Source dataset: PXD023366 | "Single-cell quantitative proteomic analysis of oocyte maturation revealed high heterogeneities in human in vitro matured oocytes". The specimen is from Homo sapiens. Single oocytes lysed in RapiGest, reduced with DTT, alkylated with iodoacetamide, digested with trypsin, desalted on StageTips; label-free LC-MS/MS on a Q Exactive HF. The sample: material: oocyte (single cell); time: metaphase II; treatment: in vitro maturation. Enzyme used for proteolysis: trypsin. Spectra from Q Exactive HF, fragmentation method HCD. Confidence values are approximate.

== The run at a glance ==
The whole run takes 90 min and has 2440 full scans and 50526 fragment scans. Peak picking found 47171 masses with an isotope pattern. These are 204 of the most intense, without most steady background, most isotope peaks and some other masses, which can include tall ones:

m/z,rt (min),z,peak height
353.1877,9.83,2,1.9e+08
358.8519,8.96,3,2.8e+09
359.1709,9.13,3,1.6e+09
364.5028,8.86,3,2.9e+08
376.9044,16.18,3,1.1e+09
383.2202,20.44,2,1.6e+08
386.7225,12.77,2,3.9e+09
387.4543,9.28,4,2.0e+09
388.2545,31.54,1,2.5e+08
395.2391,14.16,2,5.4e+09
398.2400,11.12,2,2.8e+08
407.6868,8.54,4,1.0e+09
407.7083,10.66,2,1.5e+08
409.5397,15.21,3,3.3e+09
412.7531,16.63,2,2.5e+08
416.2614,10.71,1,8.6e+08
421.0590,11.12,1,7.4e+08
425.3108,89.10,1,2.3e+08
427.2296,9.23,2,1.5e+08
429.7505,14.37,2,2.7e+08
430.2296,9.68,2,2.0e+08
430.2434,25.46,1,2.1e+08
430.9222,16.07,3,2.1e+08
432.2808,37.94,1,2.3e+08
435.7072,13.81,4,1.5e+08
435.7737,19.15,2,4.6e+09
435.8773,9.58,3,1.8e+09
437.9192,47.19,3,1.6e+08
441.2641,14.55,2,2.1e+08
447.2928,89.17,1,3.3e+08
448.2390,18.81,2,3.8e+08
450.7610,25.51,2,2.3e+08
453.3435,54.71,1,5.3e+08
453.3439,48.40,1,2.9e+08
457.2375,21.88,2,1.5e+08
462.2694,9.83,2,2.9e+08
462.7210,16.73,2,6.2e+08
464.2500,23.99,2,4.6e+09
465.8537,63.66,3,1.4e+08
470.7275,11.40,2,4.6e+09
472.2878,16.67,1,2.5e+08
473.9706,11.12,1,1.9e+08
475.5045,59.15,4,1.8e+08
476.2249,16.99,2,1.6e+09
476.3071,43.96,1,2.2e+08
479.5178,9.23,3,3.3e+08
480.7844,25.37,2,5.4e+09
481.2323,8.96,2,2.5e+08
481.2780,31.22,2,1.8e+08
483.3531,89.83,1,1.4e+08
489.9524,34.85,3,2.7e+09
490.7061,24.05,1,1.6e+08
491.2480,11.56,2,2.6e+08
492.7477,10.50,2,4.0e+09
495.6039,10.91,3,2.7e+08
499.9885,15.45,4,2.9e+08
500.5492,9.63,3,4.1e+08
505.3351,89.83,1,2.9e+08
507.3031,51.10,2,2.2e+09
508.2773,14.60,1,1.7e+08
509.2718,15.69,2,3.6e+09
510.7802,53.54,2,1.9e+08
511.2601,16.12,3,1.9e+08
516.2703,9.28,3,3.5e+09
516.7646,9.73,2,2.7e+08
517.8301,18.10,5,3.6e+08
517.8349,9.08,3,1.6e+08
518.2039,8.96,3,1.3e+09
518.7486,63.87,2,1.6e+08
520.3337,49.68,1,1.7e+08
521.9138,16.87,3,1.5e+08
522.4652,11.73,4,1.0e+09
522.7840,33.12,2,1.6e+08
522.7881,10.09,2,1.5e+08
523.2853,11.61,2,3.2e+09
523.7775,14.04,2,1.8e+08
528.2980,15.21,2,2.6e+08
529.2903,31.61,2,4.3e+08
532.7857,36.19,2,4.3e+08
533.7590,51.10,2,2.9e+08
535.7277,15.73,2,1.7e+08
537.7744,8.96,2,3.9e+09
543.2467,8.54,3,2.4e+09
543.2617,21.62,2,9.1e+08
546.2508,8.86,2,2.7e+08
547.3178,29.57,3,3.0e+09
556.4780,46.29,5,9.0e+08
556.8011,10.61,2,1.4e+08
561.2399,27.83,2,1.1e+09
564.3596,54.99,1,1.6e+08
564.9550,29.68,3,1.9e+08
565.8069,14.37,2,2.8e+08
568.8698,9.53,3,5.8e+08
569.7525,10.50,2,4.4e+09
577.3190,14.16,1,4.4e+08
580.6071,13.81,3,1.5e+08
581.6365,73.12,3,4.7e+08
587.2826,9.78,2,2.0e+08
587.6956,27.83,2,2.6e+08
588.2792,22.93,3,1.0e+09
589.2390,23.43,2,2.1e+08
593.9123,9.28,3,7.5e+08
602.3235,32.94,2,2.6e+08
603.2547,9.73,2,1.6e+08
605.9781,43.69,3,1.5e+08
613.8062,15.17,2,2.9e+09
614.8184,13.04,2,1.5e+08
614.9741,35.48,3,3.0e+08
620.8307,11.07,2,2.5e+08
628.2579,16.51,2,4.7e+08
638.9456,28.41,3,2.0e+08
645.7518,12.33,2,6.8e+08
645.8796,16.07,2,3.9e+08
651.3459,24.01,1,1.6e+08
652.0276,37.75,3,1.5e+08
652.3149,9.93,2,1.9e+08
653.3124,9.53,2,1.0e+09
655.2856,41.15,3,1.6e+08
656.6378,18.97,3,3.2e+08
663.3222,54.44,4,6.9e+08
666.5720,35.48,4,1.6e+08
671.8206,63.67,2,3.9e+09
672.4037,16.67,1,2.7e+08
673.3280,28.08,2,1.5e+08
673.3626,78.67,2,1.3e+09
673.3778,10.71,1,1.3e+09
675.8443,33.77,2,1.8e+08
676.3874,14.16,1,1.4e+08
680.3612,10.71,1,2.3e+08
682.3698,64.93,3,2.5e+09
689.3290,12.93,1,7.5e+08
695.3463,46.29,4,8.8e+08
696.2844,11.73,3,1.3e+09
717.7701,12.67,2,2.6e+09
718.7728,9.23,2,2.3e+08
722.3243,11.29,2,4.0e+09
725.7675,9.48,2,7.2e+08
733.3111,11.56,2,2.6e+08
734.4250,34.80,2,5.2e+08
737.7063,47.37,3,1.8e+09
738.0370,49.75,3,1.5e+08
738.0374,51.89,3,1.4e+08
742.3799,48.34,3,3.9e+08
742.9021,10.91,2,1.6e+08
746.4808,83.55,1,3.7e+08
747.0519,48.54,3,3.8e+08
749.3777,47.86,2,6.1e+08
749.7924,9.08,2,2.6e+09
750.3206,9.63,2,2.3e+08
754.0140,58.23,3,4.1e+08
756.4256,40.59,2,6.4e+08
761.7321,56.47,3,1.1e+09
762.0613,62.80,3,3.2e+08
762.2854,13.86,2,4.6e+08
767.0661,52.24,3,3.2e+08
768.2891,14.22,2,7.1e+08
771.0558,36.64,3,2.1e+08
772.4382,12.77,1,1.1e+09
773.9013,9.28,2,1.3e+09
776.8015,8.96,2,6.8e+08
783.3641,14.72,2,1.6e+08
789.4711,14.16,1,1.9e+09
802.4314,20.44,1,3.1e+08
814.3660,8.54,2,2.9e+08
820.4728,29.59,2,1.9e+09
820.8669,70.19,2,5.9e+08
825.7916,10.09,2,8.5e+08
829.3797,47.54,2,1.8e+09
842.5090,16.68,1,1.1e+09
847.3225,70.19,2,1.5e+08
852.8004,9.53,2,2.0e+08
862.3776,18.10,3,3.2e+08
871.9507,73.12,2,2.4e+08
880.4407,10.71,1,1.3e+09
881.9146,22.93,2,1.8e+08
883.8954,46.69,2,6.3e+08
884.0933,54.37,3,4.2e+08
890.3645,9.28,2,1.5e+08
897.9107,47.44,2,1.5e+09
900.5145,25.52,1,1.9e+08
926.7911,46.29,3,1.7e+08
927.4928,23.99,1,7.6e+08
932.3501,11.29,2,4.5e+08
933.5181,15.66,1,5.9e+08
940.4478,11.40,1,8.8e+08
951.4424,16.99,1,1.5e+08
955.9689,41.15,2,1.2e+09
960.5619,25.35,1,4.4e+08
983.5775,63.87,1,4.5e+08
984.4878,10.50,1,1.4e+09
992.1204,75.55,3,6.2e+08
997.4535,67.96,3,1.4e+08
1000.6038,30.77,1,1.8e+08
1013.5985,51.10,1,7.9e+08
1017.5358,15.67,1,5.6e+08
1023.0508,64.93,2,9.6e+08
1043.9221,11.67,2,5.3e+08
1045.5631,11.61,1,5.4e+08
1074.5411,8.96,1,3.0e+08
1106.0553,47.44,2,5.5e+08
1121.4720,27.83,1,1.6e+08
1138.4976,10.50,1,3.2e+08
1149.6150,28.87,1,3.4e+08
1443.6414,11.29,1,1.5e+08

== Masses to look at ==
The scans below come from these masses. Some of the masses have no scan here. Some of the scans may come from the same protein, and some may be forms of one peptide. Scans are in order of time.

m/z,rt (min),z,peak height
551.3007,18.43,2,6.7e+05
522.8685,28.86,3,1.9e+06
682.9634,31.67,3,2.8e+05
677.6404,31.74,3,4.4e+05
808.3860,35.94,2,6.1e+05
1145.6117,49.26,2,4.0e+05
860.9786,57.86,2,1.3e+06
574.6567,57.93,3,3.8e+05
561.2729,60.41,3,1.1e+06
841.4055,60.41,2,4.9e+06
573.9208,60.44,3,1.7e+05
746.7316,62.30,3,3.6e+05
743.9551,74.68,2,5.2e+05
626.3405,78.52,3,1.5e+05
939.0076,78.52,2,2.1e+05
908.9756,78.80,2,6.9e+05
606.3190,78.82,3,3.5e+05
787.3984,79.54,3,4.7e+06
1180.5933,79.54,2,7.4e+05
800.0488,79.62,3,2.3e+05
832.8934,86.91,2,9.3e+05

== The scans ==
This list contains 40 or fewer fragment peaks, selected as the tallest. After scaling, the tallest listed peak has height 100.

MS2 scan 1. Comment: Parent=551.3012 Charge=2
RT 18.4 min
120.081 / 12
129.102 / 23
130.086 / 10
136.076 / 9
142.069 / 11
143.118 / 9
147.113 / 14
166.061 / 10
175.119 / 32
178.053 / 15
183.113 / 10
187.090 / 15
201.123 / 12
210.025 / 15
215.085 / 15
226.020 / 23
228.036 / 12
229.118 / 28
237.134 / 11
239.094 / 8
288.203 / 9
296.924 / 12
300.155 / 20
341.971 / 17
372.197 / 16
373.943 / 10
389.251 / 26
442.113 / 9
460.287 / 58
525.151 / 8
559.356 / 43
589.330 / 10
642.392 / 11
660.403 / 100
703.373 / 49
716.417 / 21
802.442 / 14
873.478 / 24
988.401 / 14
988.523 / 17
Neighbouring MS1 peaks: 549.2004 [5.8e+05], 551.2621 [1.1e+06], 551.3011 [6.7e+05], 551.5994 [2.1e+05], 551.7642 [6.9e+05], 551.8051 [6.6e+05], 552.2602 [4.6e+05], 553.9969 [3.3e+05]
What each peak is:
y1 +R 175.119
y2 +I 288.203
y3 +T 389.251
y5 +AE 589.330
y6 +N 703.373
y7 +V 802.442
y8 +A 873.478
b2 +ID 229.118
b3 +A 300.155
a2 201.123
First choice: IDAVNAETIR
How sure: 0.99
From: Mitochondrial-processing peptidase subunit beta (PMPCB, O75439)

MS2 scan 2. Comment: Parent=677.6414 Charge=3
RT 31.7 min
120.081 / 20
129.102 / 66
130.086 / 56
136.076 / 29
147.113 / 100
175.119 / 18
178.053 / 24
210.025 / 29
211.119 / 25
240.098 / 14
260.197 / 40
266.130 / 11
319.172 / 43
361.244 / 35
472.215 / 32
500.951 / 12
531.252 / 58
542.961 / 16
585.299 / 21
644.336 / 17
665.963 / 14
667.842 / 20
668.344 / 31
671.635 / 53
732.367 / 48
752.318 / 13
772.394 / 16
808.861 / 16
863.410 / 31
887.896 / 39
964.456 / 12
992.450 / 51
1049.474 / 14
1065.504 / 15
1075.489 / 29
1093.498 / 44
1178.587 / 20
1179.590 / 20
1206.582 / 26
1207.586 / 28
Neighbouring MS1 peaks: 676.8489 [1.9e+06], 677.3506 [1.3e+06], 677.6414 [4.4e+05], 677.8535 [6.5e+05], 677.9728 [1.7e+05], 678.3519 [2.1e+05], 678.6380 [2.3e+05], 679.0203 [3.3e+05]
What each peak is:
y1 +R 175.119
y3 +GS 319.172
y5 +PD 531.252
y5^2 266.130
y6 +L 644.336
y7 +Q 772.394
y13^2 752.318
y14^2 +L 808.861
y16^2 +SA 887.896
b2-NH3 240.098
precursor-H2O^3 671.635
imm Y 136.076
First choice: QQSALDESNTYQLPDGSR, carrying a sodium ion in place of a proton (+21.982 Da) at an undetermined site
How sure: 0.40
Competing matches: none of these (0.60)
From: Actin-like protein 8 (ACTL8, Q9H568), if the peptide is right

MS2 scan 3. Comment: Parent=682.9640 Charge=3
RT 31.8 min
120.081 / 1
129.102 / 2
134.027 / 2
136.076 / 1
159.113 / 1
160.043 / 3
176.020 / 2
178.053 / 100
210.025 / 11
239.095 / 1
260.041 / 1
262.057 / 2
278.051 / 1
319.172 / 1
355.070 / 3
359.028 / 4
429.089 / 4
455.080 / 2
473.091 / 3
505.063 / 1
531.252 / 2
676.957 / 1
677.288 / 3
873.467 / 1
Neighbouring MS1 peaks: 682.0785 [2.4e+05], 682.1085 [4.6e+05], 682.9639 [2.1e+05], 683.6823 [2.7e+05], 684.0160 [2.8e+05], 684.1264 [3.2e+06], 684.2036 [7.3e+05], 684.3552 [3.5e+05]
What each peak is:
y3 +GSR 319.172
y5 +PD 531.252
precursor-H2O^3 676.957
precursor-NH3^3 677.288
imm Y 136.076
First choice: QQSALDESNTYQLPDGSR with a potassium ion in place of a proton (+37.956 Da) (unlocalised)
How sure: 0.35
Competing matches: none of these (0.65)
From: Actin-like protein 8 (ACTL8, Q9H568), if the peptide is right

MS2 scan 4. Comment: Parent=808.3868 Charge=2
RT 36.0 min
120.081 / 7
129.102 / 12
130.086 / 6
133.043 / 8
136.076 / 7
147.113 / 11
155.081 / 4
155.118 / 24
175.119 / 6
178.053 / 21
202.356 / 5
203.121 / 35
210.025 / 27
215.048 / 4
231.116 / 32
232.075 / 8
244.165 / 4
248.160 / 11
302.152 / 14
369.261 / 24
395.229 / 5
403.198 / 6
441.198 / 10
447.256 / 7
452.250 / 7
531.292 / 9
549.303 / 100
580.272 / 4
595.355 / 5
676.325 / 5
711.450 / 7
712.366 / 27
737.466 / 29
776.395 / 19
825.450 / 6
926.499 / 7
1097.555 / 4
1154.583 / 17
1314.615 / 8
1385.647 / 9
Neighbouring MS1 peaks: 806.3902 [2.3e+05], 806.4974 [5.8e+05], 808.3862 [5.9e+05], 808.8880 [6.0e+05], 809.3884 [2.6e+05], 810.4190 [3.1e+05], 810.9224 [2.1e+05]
What each peak is:
y1 +K 147.113
y2 +T 248.160
y3 +F 395.229
y4 +G 452.250
y5 +P 549.303
y6 +Y 712.366
y7 +L 825.450
y8 +T 926.499
y10 +GN 1097.555
y11 +G 1154.583
y12 +C(cam) 1314.615
y13 +A 1385.647
b2 +VM 231.116
b3 +A 302.152
y1-H2O 129.102
y1-NH3 130.086
y5-H2O 531.292
a2 203.121
internal PG 155.081
internal AC(cam) 232.075
internal PGFT 403.198
imm F 120.081
imm C(cam) 133.043
imm Y 136.076
First choice: VMAC(cam)GGNTLYPGFTK
How sure: 0.99
From: Actin-like protein 8 (ACTL8, Q9H568)

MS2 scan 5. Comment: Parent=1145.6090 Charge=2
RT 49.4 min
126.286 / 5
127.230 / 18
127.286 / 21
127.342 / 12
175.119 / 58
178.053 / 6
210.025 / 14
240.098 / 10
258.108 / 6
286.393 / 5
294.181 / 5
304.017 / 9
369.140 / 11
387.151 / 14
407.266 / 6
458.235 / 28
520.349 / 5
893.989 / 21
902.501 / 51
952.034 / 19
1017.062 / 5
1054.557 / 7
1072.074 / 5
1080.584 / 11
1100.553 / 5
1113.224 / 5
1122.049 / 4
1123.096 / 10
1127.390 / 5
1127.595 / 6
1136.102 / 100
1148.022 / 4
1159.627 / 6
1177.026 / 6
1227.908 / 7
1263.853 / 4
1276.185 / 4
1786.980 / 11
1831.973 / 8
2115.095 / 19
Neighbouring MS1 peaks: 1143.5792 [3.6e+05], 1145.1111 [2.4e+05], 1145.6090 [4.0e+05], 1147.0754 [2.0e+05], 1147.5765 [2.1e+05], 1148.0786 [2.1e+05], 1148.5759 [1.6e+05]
What each peak is:
y1 +R 175.119
y4 +PAD 458.235
y9 1054.557
y16^2 902.501
y17^2 +V 952.034
y19^2 +QE 1080.584
b2 +EQ 258.108
b3 +E 387.151
b16 1831.973
b19 +PAD 2115.095
y16-NH3 1786.980
y16-NH3^2 893.989
y19-NH3^2 1072.074
b2-H2O 240.098
b3-H2O 369.140
precursor-H2O^2 1136.102
internal VPP 294.181
internal PPVI 407.266
internal PPVII 520.349
First choice: EQEVPPVIITETPLREPADR selected as M+1
How sure: 0.90
From: Actin-like protein 8 (ACTL8, Q9H568)

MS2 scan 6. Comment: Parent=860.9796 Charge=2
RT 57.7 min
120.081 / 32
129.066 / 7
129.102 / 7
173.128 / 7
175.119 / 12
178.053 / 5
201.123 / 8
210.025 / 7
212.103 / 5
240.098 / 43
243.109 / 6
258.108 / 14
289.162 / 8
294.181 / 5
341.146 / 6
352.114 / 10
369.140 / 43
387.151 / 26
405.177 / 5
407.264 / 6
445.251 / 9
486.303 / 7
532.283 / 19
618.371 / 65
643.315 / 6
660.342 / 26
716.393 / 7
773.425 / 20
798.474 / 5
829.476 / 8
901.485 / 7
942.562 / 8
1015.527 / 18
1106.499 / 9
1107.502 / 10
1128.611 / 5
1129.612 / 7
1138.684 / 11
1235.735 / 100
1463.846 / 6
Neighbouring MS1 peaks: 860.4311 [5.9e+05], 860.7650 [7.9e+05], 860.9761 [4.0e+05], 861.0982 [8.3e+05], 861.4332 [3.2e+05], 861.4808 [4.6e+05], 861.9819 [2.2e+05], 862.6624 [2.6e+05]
What each peak is:
y1 +R 175.119
y4 +TPL 486.303
y6 +TE 716.393
y7 +I 829.476
y8 +I 942.562
y10 +PV 1138.684
y11 +P 1235.735
y11^2 618.371
y13 +EV 1463.846
b2 +EQ 258.108
b3 +E 387.151
b2-H2O 240.098
b3-H2O 369.140
internal VPP 294.181
internal PPVI 407.264
First choice: EQEVPPVIITETPLR
How sure: 0.99
From: Actin-like protein 8 (ACTL8, Q9H568)

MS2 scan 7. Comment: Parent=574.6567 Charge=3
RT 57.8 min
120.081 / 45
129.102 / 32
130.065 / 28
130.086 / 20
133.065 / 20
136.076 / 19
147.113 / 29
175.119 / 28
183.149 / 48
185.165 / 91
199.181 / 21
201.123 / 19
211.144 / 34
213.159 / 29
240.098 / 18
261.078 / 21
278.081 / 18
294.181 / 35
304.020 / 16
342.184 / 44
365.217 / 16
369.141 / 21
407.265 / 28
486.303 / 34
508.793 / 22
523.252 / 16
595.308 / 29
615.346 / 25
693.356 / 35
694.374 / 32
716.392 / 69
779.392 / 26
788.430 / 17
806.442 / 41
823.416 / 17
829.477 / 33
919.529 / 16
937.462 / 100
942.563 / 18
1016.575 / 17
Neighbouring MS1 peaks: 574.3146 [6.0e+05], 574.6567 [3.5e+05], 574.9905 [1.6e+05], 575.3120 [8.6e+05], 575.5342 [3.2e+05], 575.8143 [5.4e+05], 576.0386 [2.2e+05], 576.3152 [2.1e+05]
What each peak is:
y1 +R 175.119
y4 +TPL 486.303
y5 +E 615.346
y6 +T 716.392
y7 +I 829.477
y8 +I 942.563
b7 779.392
b2-H2O 240.098
b3-H2O 369.141
internal VPP 294.181
internal PPVI 407.265
First choice: EQEVPPVIITETPLR selected as M+1
How sure: 0.90
From: Actin-like protein 8 (ACTL8, Q9H568)

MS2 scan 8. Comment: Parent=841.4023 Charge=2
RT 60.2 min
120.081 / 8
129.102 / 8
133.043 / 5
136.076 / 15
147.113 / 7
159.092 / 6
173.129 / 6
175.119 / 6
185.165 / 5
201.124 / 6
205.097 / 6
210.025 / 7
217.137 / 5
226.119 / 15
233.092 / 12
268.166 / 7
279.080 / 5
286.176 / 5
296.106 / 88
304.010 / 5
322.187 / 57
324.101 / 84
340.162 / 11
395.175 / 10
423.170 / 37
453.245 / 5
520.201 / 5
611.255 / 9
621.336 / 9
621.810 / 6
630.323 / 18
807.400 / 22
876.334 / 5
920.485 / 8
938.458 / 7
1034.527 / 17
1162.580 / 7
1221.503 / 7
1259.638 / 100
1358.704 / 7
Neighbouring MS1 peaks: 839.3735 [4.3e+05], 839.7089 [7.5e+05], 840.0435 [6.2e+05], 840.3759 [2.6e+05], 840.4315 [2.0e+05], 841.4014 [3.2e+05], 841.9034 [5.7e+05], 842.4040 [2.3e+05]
What each peak is:
y1 +R 175.119
y2 +F 322.187
y5 +ALD 621.336
y7 +GE 807.400
y8 +L 920.485
y9 +N 1034.527
y10 +Q 1162.580
y11 +P 1259.638
y11^2 630.323
y12 +V 1358.704
b2 +C(cam)Y 324.101
b3 +V 423.170
y11-NH3^2 621.810
a1 133.043
a2 296.106
a3 395.175
internal PQ 226.119
internal PQN 340.162
internal PQNL 453.245
imm F 120.081
imm Y 136.076
First choice: C(cam)YVPQNLGEALDFR
How sure: 0.99
From: Actin-like protein 8 (ACTL8, Q9H568)

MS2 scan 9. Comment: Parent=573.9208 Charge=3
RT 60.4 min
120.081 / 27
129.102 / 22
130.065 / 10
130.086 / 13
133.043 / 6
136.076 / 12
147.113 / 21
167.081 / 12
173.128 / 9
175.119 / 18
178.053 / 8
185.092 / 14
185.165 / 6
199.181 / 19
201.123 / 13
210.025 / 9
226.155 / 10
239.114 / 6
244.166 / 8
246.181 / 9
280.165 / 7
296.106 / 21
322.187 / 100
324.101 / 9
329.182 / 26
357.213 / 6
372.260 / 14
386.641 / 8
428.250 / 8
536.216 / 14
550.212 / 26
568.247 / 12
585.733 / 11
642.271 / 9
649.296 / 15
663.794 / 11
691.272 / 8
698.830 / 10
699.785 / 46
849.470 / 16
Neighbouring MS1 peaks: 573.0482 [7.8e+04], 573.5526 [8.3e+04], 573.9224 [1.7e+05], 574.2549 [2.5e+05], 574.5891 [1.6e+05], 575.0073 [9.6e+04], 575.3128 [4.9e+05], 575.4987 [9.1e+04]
What each peak is:
y1 +R 175.119
y2 +F 322.187
y11^2 649.296
y12^2 +V 698.830
b2 +C(cam)Y 324.101
a1 133.043
a2 296.106
precursor-NH3^3 568.247
imm F 120.081
imm Y 136.076
First choice: C(cam)YVPQNLGEALDFR with a calcium ion in place of two protons (+37.947 Da) (unlocalised)
How sure: 0.40
Competing matches: none of these (0.60)
From: Actin-like protein 8 (ACTL8, Q9H568), if the peptide is right

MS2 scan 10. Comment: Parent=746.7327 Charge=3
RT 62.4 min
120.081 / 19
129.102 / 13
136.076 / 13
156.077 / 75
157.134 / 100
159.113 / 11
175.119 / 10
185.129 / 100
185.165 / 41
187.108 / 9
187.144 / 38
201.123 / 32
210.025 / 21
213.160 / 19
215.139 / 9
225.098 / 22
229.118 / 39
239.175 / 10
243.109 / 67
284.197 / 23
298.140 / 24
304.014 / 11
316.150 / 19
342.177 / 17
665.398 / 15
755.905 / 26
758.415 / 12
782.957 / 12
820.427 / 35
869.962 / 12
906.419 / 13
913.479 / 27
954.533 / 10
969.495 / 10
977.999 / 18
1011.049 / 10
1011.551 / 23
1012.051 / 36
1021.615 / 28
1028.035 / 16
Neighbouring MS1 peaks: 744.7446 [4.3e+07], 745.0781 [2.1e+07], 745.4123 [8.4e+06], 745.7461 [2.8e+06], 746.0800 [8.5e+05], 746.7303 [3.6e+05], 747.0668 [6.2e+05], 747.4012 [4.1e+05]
What each peak is:
y1 +H 156.077
y2 +S 243.109
y3 +V 342.177
y6 +PLL 665.398
y9 +SLR 1021.615
y13^2 755.905
y14^2 +E 820.427
y15^2 +V 869.962
y16^2 +S 913.479
y17^2 +E 977.999
b2 +AI 185.129
b3 +V 284.197
y2-H2O 225.098
a2 157.134
internal SV-CO 159.113
internal IV-CO 185.165
internal SV 187.108
internal IS 201.123
internal IV 213.160
internal VE 229.118
internal VES-H2O 298.140
internal VES 316.150
First choice: AIVESVESC(cam)EISLRPLLVSH
How sure: 0.99
From: Actin-like protein 8 (ACTL8, Q9H568)

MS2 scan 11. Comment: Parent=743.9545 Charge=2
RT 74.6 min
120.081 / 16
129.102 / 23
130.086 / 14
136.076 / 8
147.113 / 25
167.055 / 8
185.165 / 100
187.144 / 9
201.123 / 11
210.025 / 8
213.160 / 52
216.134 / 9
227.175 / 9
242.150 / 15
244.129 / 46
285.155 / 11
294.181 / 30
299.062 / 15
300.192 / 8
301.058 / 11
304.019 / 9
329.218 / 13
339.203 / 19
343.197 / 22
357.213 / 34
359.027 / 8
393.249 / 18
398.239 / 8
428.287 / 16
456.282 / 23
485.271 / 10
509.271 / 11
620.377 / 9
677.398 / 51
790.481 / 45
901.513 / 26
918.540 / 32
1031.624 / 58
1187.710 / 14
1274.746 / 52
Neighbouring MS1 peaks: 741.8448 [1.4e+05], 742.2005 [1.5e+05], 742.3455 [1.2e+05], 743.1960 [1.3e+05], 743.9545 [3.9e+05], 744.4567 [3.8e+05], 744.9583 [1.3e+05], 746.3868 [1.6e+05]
What each peak is:
y1 +K 147.113
y2 +F 294.181
y3 +V 393.249
y5 +NI 620.377
y6 +G 677.398
y7 +L 790.481
y8 +Q 918.540
y9 +L 1031.624
y11 +GV 1187.710
y12 +S 1274.746
b2 +VI 213.160
b3 +S 300.192
b4 +G 357.213
b5 +V 456.282
y1-H2O 129.102
y1-NH3 130.086
y8-NH3 901.513
b4-H2O 339.203
a2 185.165
a4 329.218
a5 428.287
internal IS 201.123
internal LQ 242.150
internal SGV 244.129
internal LGN 285.155
internal GVLQ 398.239
imm F 120.081
First choice: VISGVLQLGNIVFK
How sure: 0.99
From: Myosin-9 (MYH9, P35579)

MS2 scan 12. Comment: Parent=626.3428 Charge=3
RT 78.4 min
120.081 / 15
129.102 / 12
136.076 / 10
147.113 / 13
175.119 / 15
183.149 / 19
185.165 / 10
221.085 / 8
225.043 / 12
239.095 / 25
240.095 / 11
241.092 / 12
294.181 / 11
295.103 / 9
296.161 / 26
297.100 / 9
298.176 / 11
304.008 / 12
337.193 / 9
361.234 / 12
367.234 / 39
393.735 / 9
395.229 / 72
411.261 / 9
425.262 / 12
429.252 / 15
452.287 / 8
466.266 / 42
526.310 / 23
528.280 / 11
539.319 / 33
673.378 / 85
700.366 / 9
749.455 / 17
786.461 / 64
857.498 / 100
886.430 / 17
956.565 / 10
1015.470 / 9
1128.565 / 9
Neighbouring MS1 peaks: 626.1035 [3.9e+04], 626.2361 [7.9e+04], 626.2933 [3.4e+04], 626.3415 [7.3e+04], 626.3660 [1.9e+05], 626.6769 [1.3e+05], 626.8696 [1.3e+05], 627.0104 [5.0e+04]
What each peak is:
y1 +K 147.113
y2 +F 294.181
y4 +SF 528.280
y6 +TA 700.366
y8 +GE 886.430
y9 +E 1015.470
y10 +I 1128.565
b3 +SPL 298.176
b4 +L 411.261
b5 +Q 539.319
b7 +PI 749.455
y1-H2O 129.102
imm F 120.081
First choice: SPLLQPIIEGETASFFK
How sure: 0.99
From: Protein FAM13A (FAM13A, O94988)

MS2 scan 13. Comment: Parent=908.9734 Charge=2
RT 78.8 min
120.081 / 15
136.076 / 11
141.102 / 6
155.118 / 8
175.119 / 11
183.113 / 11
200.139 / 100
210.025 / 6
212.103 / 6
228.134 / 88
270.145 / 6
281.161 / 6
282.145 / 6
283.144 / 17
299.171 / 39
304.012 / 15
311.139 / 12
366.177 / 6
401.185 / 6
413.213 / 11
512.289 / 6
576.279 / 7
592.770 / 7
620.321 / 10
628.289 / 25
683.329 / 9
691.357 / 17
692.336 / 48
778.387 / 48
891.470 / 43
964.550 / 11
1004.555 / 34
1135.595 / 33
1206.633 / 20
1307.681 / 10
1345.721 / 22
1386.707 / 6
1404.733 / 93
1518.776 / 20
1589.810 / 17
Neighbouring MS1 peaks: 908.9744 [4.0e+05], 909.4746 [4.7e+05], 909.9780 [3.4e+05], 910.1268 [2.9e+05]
What each peak is:
y1 +R 175.119
y5 620.321
y6 +A 691.357
y7 +S 778.387
y8 +L 891.470
y9 +L 1004.555
y10 +M 1135.595
y11 +A 1206.633
y12 +T 1307.681
y13 +P 1404.733
y14 +N 1518.776
y15 +A 1589.810
b2 +NI 228.134
b3 +A 299.171
b4 +N 413.213
b3-H2O 281.161
b3-NH3 282.145
a2 200.139
internal NP 212.103
internal PTA 270.145
internal PTAM 401.185
First choice: NIANPTAMLLSASNMLR
How sure: 0.99
From: Isocitrate dehydrogenase [NAD] subunit beta, mitochondrial (IDH3B, O43837)

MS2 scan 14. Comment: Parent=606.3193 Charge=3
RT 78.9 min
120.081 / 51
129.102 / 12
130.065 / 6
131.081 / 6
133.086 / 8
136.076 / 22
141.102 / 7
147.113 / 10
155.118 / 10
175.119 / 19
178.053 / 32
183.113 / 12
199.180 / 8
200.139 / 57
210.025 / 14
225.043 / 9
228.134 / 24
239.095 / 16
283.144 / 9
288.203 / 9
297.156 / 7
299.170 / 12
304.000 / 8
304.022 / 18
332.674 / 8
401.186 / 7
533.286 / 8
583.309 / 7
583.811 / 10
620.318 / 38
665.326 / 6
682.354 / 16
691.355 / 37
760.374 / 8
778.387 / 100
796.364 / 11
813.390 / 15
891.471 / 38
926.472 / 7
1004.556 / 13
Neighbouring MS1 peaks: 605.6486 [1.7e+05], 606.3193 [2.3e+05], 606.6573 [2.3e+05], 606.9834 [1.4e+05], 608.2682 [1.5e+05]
Same neutral mass as scan 13, at another charge and at about the same time. The peaks in common include scan 13's b2, b3, y1, y5, y6, y7, y8 and y9.
What each peak is:
y1 +R 175.119
y2 +L 288.203
y4 +NM 533.286
y5 +S 620.318
y6 +A 691.355
y7 +S 778.387
y8 +L 891.471
y9 +L 1004.556
b2 +NI 228.134
b3 +A 299.170
b7 682.354
b8 +M 813.390
b9 +L 926.472
y7-H2O 760.374
b7-NH3 665.326
b8-NH3 796.364
a2 200.139
internal PTAM 401.186
First choice: NIANPTAMLLSASNMLR
How sure: 0.99
From: Isocitrate dehydrogenase [NAD] subunit beta, mitochondrial (IDH3B, O43837)

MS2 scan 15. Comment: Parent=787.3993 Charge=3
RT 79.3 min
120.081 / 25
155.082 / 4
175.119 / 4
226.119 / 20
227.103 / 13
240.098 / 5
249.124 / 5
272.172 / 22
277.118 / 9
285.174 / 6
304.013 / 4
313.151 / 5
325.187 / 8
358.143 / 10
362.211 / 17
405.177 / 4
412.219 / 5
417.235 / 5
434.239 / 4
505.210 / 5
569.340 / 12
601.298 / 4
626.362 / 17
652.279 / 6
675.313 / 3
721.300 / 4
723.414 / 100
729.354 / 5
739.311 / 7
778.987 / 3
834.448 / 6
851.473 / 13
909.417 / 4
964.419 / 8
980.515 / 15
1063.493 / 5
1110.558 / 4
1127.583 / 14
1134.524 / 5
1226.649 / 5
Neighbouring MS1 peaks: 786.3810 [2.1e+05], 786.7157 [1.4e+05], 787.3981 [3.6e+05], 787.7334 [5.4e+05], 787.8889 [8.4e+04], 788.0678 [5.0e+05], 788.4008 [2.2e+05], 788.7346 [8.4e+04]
What each peak is:
y1 +R 175.119
y2 +P 272.172
y5 +PSI 569.340
y5^2 285.174
y6 +G 626.362
y7 +P 723.414
y7^2 362.211
y8 +Q 851.473
y9 +E 980.515
y10 +F 1127.583
y11 +V 1226.649
b6 675.313
b8 +FS 909.417
b10 +PQ 1134.524
y8-NH3 834.448
y8-H2O^2 417.235
y10-NH3 1110.558
internal PG 155.082
internal PQ 226.119
internal PE 227.103
internal FE-CO 249.124
internal FE 277.118
internal SPQ 313.151
internal PQV 325.187
internal PEM 358.143
internal FEQ 405.177
internal SPQV 412.219
internal PEMF 505.210
internal PQVFE 601.298
internal PEMFF 652.279
internal PQVFEQ 729.354
internal PEMFFS 739.311
imm F 120.081
First choice: VAPEMFFSPQVFEQPGPSIPR
How sure: 0.99
From: Actin-like protein 8 (ACTL8, Q9H568)

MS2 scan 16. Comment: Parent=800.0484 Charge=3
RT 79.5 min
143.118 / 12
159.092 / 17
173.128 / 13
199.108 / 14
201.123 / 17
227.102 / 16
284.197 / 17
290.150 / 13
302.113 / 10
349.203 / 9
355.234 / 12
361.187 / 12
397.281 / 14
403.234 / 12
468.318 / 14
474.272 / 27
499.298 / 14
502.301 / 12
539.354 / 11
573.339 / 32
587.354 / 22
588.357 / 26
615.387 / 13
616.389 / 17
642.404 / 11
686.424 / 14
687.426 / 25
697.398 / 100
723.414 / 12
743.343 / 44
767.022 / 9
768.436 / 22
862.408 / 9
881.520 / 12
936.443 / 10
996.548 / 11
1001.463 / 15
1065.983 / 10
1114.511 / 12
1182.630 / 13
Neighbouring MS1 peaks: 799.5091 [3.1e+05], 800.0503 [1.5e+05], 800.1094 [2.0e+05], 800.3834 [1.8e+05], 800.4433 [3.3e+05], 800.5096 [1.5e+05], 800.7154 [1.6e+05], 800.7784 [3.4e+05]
What each peak is:
y7 723.414
y15^2 862.408
y17^2 +MF 1001.463
y18^2 +E 1065.983
y19^2 +P 1114.511
y19^3 743.343
y20^3 +A 767.022
a2 143.118
First choice: VAPEMFFSPQVFEQPGPSIPR with a potassium ion in place of a proton (+37.956 Da) (unlocalised)
How sure: 0.40
Competing matches: none of these (0.60)
From: Actin-like protein 8 (ACTL8, Q9H568), if the peptide is right

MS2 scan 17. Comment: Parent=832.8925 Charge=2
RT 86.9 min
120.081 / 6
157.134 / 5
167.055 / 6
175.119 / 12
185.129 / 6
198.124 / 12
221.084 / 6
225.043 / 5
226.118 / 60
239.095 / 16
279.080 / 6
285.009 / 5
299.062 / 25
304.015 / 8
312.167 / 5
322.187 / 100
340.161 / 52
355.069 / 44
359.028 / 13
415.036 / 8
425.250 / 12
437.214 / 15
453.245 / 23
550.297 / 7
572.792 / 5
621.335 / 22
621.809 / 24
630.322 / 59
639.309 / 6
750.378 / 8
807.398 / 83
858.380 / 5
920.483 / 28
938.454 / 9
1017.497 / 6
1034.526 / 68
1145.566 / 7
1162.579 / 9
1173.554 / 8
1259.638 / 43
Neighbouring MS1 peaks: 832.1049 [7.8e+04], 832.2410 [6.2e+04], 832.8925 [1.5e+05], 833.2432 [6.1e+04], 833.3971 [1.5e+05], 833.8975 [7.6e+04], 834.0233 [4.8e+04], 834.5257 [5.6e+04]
Compared with scan 8, this peptide measures about 17.02 Da lighter. The peaks in common include that scan's y2, y5, y7, y8, y9, y10, y11 and y11^2.
What each peak is:
y1 +R 175.119
y2 +F 322.187
y3 +D 437.214
y4 +L 550.297
y5 +A 621.335
y6 +E 750.378
y7 +G 807.398
y8 +L 920.483
y9 +N 1034.526
y10 +Q 1162.579
y11 +P 1259.638
y11^2 630.322
b7 858.380
y9-NH3 1017.497
y10-NH3 1145.566
y10-H2O^2 572.792
y11-NH3^2 621.809
a2 279.080
internal AL-CO 157.134
internal AL 185.129
internal PQ-CO 198.124
internal PQ 226.118
internal PQN 340.161
internal PQNL 453.245
internal PQNLGE 639.309
imm F 120.081
First choice: C(pyrocam)YVPQNLGEALDFR
How sure: 0.70
Competing matches: none of these (0.30)
From: Actin-like protein 8 (ACTL8, Q9H568), if the peptide is right

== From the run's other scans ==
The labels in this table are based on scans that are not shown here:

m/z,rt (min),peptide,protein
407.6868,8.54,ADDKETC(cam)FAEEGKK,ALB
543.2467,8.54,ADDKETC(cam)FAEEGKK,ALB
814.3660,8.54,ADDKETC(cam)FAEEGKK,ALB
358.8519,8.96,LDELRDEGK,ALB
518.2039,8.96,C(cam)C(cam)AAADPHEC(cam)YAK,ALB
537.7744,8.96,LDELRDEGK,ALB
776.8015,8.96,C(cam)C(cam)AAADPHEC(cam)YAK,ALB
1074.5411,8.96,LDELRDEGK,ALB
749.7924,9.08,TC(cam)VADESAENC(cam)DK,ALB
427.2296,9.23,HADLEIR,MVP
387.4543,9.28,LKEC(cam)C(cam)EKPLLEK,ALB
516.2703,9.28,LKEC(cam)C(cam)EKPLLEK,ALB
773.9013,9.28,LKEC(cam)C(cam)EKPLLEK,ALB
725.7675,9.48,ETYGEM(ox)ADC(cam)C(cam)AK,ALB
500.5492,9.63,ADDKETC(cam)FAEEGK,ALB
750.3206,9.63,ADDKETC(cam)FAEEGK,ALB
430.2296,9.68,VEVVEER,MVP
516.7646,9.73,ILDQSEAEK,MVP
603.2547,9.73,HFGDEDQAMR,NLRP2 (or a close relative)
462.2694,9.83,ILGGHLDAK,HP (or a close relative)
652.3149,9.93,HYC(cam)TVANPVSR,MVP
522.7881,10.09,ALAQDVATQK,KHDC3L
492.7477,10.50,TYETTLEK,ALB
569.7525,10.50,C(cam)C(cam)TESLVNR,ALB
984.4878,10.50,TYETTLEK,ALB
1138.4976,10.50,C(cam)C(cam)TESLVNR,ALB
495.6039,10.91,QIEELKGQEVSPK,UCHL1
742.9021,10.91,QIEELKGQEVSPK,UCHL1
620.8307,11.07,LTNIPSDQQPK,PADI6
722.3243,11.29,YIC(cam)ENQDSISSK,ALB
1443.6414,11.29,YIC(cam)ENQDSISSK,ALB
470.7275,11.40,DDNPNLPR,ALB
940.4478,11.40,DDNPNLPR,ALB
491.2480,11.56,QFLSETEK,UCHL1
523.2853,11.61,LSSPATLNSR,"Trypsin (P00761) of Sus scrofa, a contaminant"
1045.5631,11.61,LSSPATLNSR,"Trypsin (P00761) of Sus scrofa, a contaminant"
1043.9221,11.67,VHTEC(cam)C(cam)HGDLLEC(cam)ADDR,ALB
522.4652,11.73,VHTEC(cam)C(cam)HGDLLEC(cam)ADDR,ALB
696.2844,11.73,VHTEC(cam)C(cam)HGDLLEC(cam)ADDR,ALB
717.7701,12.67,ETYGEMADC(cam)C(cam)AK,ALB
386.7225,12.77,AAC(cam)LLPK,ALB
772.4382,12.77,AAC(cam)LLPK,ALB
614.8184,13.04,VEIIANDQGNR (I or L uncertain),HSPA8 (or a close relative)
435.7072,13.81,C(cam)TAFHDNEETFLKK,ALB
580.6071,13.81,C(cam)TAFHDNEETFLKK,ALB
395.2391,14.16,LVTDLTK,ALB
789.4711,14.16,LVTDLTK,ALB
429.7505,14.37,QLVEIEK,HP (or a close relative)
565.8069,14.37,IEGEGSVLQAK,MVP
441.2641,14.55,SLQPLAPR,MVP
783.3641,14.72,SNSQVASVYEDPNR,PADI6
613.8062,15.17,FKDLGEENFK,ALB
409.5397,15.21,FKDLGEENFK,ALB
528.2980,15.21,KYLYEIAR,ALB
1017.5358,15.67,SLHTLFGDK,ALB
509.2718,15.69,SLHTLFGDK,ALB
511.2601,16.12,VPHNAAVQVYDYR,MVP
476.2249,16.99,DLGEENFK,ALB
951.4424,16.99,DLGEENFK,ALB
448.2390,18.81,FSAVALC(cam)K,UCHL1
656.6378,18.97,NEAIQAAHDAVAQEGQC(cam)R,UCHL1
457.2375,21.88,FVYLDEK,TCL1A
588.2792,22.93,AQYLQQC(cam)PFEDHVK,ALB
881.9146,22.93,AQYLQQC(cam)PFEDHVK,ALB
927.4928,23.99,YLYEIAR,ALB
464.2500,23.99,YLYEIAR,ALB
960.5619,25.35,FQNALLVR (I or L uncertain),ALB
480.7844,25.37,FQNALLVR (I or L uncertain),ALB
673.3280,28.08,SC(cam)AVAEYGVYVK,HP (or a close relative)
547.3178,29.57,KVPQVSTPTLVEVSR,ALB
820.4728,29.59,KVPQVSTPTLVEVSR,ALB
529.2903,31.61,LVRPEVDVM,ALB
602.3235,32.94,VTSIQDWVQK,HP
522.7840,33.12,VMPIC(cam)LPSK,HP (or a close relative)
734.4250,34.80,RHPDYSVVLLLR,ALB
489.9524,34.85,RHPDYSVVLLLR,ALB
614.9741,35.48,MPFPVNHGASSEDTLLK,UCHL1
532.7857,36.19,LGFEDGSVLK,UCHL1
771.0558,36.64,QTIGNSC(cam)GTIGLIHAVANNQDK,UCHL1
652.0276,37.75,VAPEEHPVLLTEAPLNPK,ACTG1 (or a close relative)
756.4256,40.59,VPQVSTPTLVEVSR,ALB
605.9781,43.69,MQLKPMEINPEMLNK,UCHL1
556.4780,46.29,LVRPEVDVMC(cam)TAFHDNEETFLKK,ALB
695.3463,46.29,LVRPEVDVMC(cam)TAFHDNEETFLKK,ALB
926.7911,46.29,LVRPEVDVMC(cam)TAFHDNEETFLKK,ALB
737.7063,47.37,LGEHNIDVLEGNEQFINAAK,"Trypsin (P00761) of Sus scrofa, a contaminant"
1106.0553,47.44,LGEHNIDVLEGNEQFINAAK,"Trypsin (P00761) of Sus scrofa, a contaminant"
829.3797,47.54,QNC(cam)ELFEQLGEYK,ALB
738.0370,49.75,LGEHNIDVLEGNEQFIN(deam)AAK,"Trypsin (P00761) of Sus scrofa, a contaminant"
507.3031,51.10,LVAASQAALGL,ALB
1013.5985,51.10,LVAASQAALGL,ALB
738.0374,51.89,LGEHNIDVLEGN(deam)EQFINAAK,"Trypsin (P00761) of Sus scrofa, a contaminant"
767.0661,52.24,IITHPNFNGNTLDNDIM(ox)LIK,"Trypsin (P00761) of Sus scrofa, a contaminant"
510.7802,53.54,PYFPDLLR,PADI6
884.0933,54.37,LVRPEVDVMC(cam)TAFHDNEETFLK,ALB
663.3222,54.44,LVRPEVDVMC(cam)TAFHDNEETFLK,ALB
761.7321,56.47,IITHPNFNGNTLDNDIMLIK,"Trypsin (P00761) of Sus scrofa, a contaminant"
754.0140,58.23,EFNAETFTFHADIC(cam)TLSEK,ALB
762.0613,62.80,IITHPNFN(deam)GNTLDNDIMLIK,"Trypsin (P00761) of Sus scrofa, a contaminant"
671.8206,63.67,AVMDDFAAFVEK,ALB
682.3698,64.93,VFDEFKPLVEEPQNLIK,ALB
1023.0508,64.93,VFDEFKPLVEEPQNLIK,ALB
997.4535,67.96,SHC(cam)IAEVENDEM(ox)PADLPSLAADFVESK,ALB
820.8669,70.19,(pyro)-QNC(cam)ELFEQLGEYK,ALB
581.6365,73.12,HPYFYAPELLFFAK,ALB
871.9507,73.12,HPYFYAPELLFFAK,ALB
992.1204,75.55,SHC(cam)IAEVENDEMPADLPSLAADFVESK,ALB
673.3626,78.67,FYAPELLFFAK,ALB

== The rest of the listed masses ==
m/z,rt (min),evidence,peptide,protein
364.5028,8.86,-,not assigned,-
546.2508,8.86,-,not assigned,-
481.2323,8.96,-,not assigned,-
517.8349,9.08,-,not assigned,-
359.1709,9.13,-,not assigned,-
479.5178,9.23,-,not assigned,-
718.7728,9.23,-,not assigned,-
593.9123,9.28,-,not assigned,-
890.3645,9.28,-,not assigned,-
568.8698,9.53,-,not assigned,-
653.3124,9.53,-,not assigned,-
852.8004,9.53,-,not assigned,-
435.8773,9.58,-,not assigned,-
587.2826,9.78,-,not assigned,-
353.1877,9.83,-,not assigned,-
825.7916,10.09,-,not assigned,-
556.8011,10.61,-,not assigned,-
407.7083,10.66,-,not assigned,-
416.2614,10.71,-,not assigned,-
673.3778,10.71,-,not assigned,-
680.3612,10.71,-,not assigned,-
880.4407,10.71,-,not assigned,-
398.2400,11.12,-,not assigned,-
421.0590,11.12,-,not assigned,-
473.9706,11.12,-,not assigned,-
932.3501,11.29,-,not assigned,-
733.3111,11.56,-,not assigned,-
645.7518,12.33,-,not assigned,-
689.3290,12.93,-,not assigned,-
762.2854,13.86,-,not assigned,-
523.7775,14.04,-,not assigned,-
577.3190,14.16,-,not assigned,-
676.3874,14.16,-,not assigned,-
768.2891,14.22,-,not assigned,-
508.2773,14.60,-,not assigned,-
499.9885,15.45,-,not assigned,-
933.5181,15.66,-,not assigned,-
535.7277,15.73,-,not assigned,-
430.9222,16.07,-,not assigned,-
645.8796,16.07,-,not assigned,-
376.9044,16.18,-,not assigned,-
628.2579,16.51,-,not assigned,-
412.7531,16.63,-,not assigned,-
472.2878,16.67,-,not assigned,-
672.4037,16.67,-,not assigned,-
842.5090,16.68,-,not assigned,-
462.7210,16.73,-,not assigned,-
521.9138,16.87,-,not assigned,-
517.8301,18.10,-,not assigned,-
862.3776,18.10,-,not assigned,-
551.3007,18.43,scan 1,IDAVNAETIR,PMPCB
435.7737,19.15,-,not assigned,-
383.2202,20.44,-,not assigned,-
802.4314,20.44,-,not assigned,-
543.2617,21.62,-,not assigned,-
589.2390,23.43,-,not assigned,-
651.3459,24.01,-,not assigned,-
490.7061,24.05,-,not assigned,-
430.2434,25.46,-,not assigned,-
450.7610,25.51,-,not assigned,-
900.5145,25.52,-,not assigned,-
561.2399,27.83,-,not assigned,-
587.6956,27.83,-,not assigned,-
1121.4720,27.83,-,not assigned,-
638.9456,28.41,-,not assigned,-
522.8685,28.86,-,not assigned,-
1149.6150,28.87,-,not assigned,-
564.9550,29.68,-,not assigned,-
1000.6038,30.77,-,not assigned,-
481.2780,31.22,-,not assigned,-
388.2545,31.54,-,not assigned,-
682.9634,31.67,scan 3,"QQSALDESNTYQLPDGSR and a potassium ion in place of a proton (+37.956 Da), position not fixed by the fragments (only a guess)","ACTL8, if the peptide is right"
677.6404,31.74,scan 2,QQSALDESNTYQLPDGSR + a sodium ion in place of a proton (+21.982 Da) (site open) (only a guess),"ACTL8, if the peptide is right"
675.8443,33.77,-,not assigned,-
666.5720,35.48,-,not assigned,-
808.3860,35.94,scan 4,VMAC(cam)GGNTLYPGFTK,ACTL8
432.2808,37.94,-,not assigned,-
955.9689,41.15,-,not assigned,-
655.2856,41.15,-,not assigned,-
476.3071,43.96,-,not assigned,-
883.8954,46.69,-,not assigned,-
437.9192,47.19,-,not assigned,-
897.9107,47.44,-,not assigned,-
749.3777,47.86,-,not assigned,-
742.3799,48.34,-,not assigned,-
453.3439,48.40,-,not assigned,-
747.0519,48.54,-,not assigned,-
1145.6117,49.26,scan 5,EQEVPPVIITETPLREPADR selected as M+1,ACTL8
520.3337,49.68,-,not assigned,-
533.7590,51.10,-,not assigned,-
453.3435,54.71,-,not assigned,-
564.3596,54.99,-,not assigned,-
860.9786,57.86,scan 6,EQEVPPVIITETPLR,ACTL8
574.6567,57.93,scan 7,EQEVPPVIITETPLR selected as M+1,ACTL8
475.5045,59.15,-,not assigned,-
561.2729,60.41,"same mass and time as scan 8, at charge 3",C(cam)YVPQNLGEALDFR,ACTL8
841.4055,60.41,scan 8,C(cam)YVPQNLGEALDFR,ACTL8
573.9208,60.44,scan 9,"C(cam)YVPQNLGEALDFR, carrying a calcium ion in place of two protons (+37.947 Da) at an undetermined site (only a guess)","ACTL8, if the peptide is right"
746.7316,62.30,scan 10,AIVESVESC(cam)EISLRPLLVSH,ACTL8
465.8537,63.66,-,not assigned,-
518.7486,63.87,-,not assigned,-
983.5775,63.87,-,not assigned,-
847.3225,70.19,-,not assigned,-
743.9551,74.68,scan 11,VISGVLQLGNIVFK,MYH9
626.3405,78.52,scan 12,SPLLQPIIEGETASFFK,FAM13A
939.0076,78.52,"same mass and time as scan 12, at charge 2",SPLLQPIIEGETASFFK,FAM13A
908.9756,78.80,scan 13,NIANPTAMLLSASNMLR,IDH3B
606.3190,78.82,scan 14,NIANPTAMLLSASNMLR,IDH3B
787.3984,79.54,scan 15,VAPEMFFSPQVFEQPGPSIPR,ACTL8
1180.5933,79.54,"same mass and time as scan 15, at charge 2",VAPEMFFSPQVFEQPGPSIPR,ACTL8
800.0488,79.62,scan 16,VAPEMFFSPQVFEQPGPSIPR with a potassium ion in place of a proton (+37.956 Da) (unlocalised) (only a guess),"ACTL8, if the peptide is right"
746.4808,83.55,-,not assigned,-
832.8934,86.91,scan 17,C(pyrocam)YVPQNLGEALDFR (uncertain),"ACTL8, if the peptide is right"
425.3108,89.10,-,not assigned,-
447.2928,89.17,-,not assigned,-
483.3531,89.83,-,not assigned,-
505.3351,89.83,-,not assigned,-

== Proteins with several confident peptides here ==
- Scans 4, 5, 6, 7, 8, 10 and 15: 6 peptides of Actin-like protein 8 (ACTL8, Q9H568). These scans cover residues 92-111, 212-225 and 254-309 of its 366 residues. Scans 2, 3, 9, 16 and 17 may belong here too.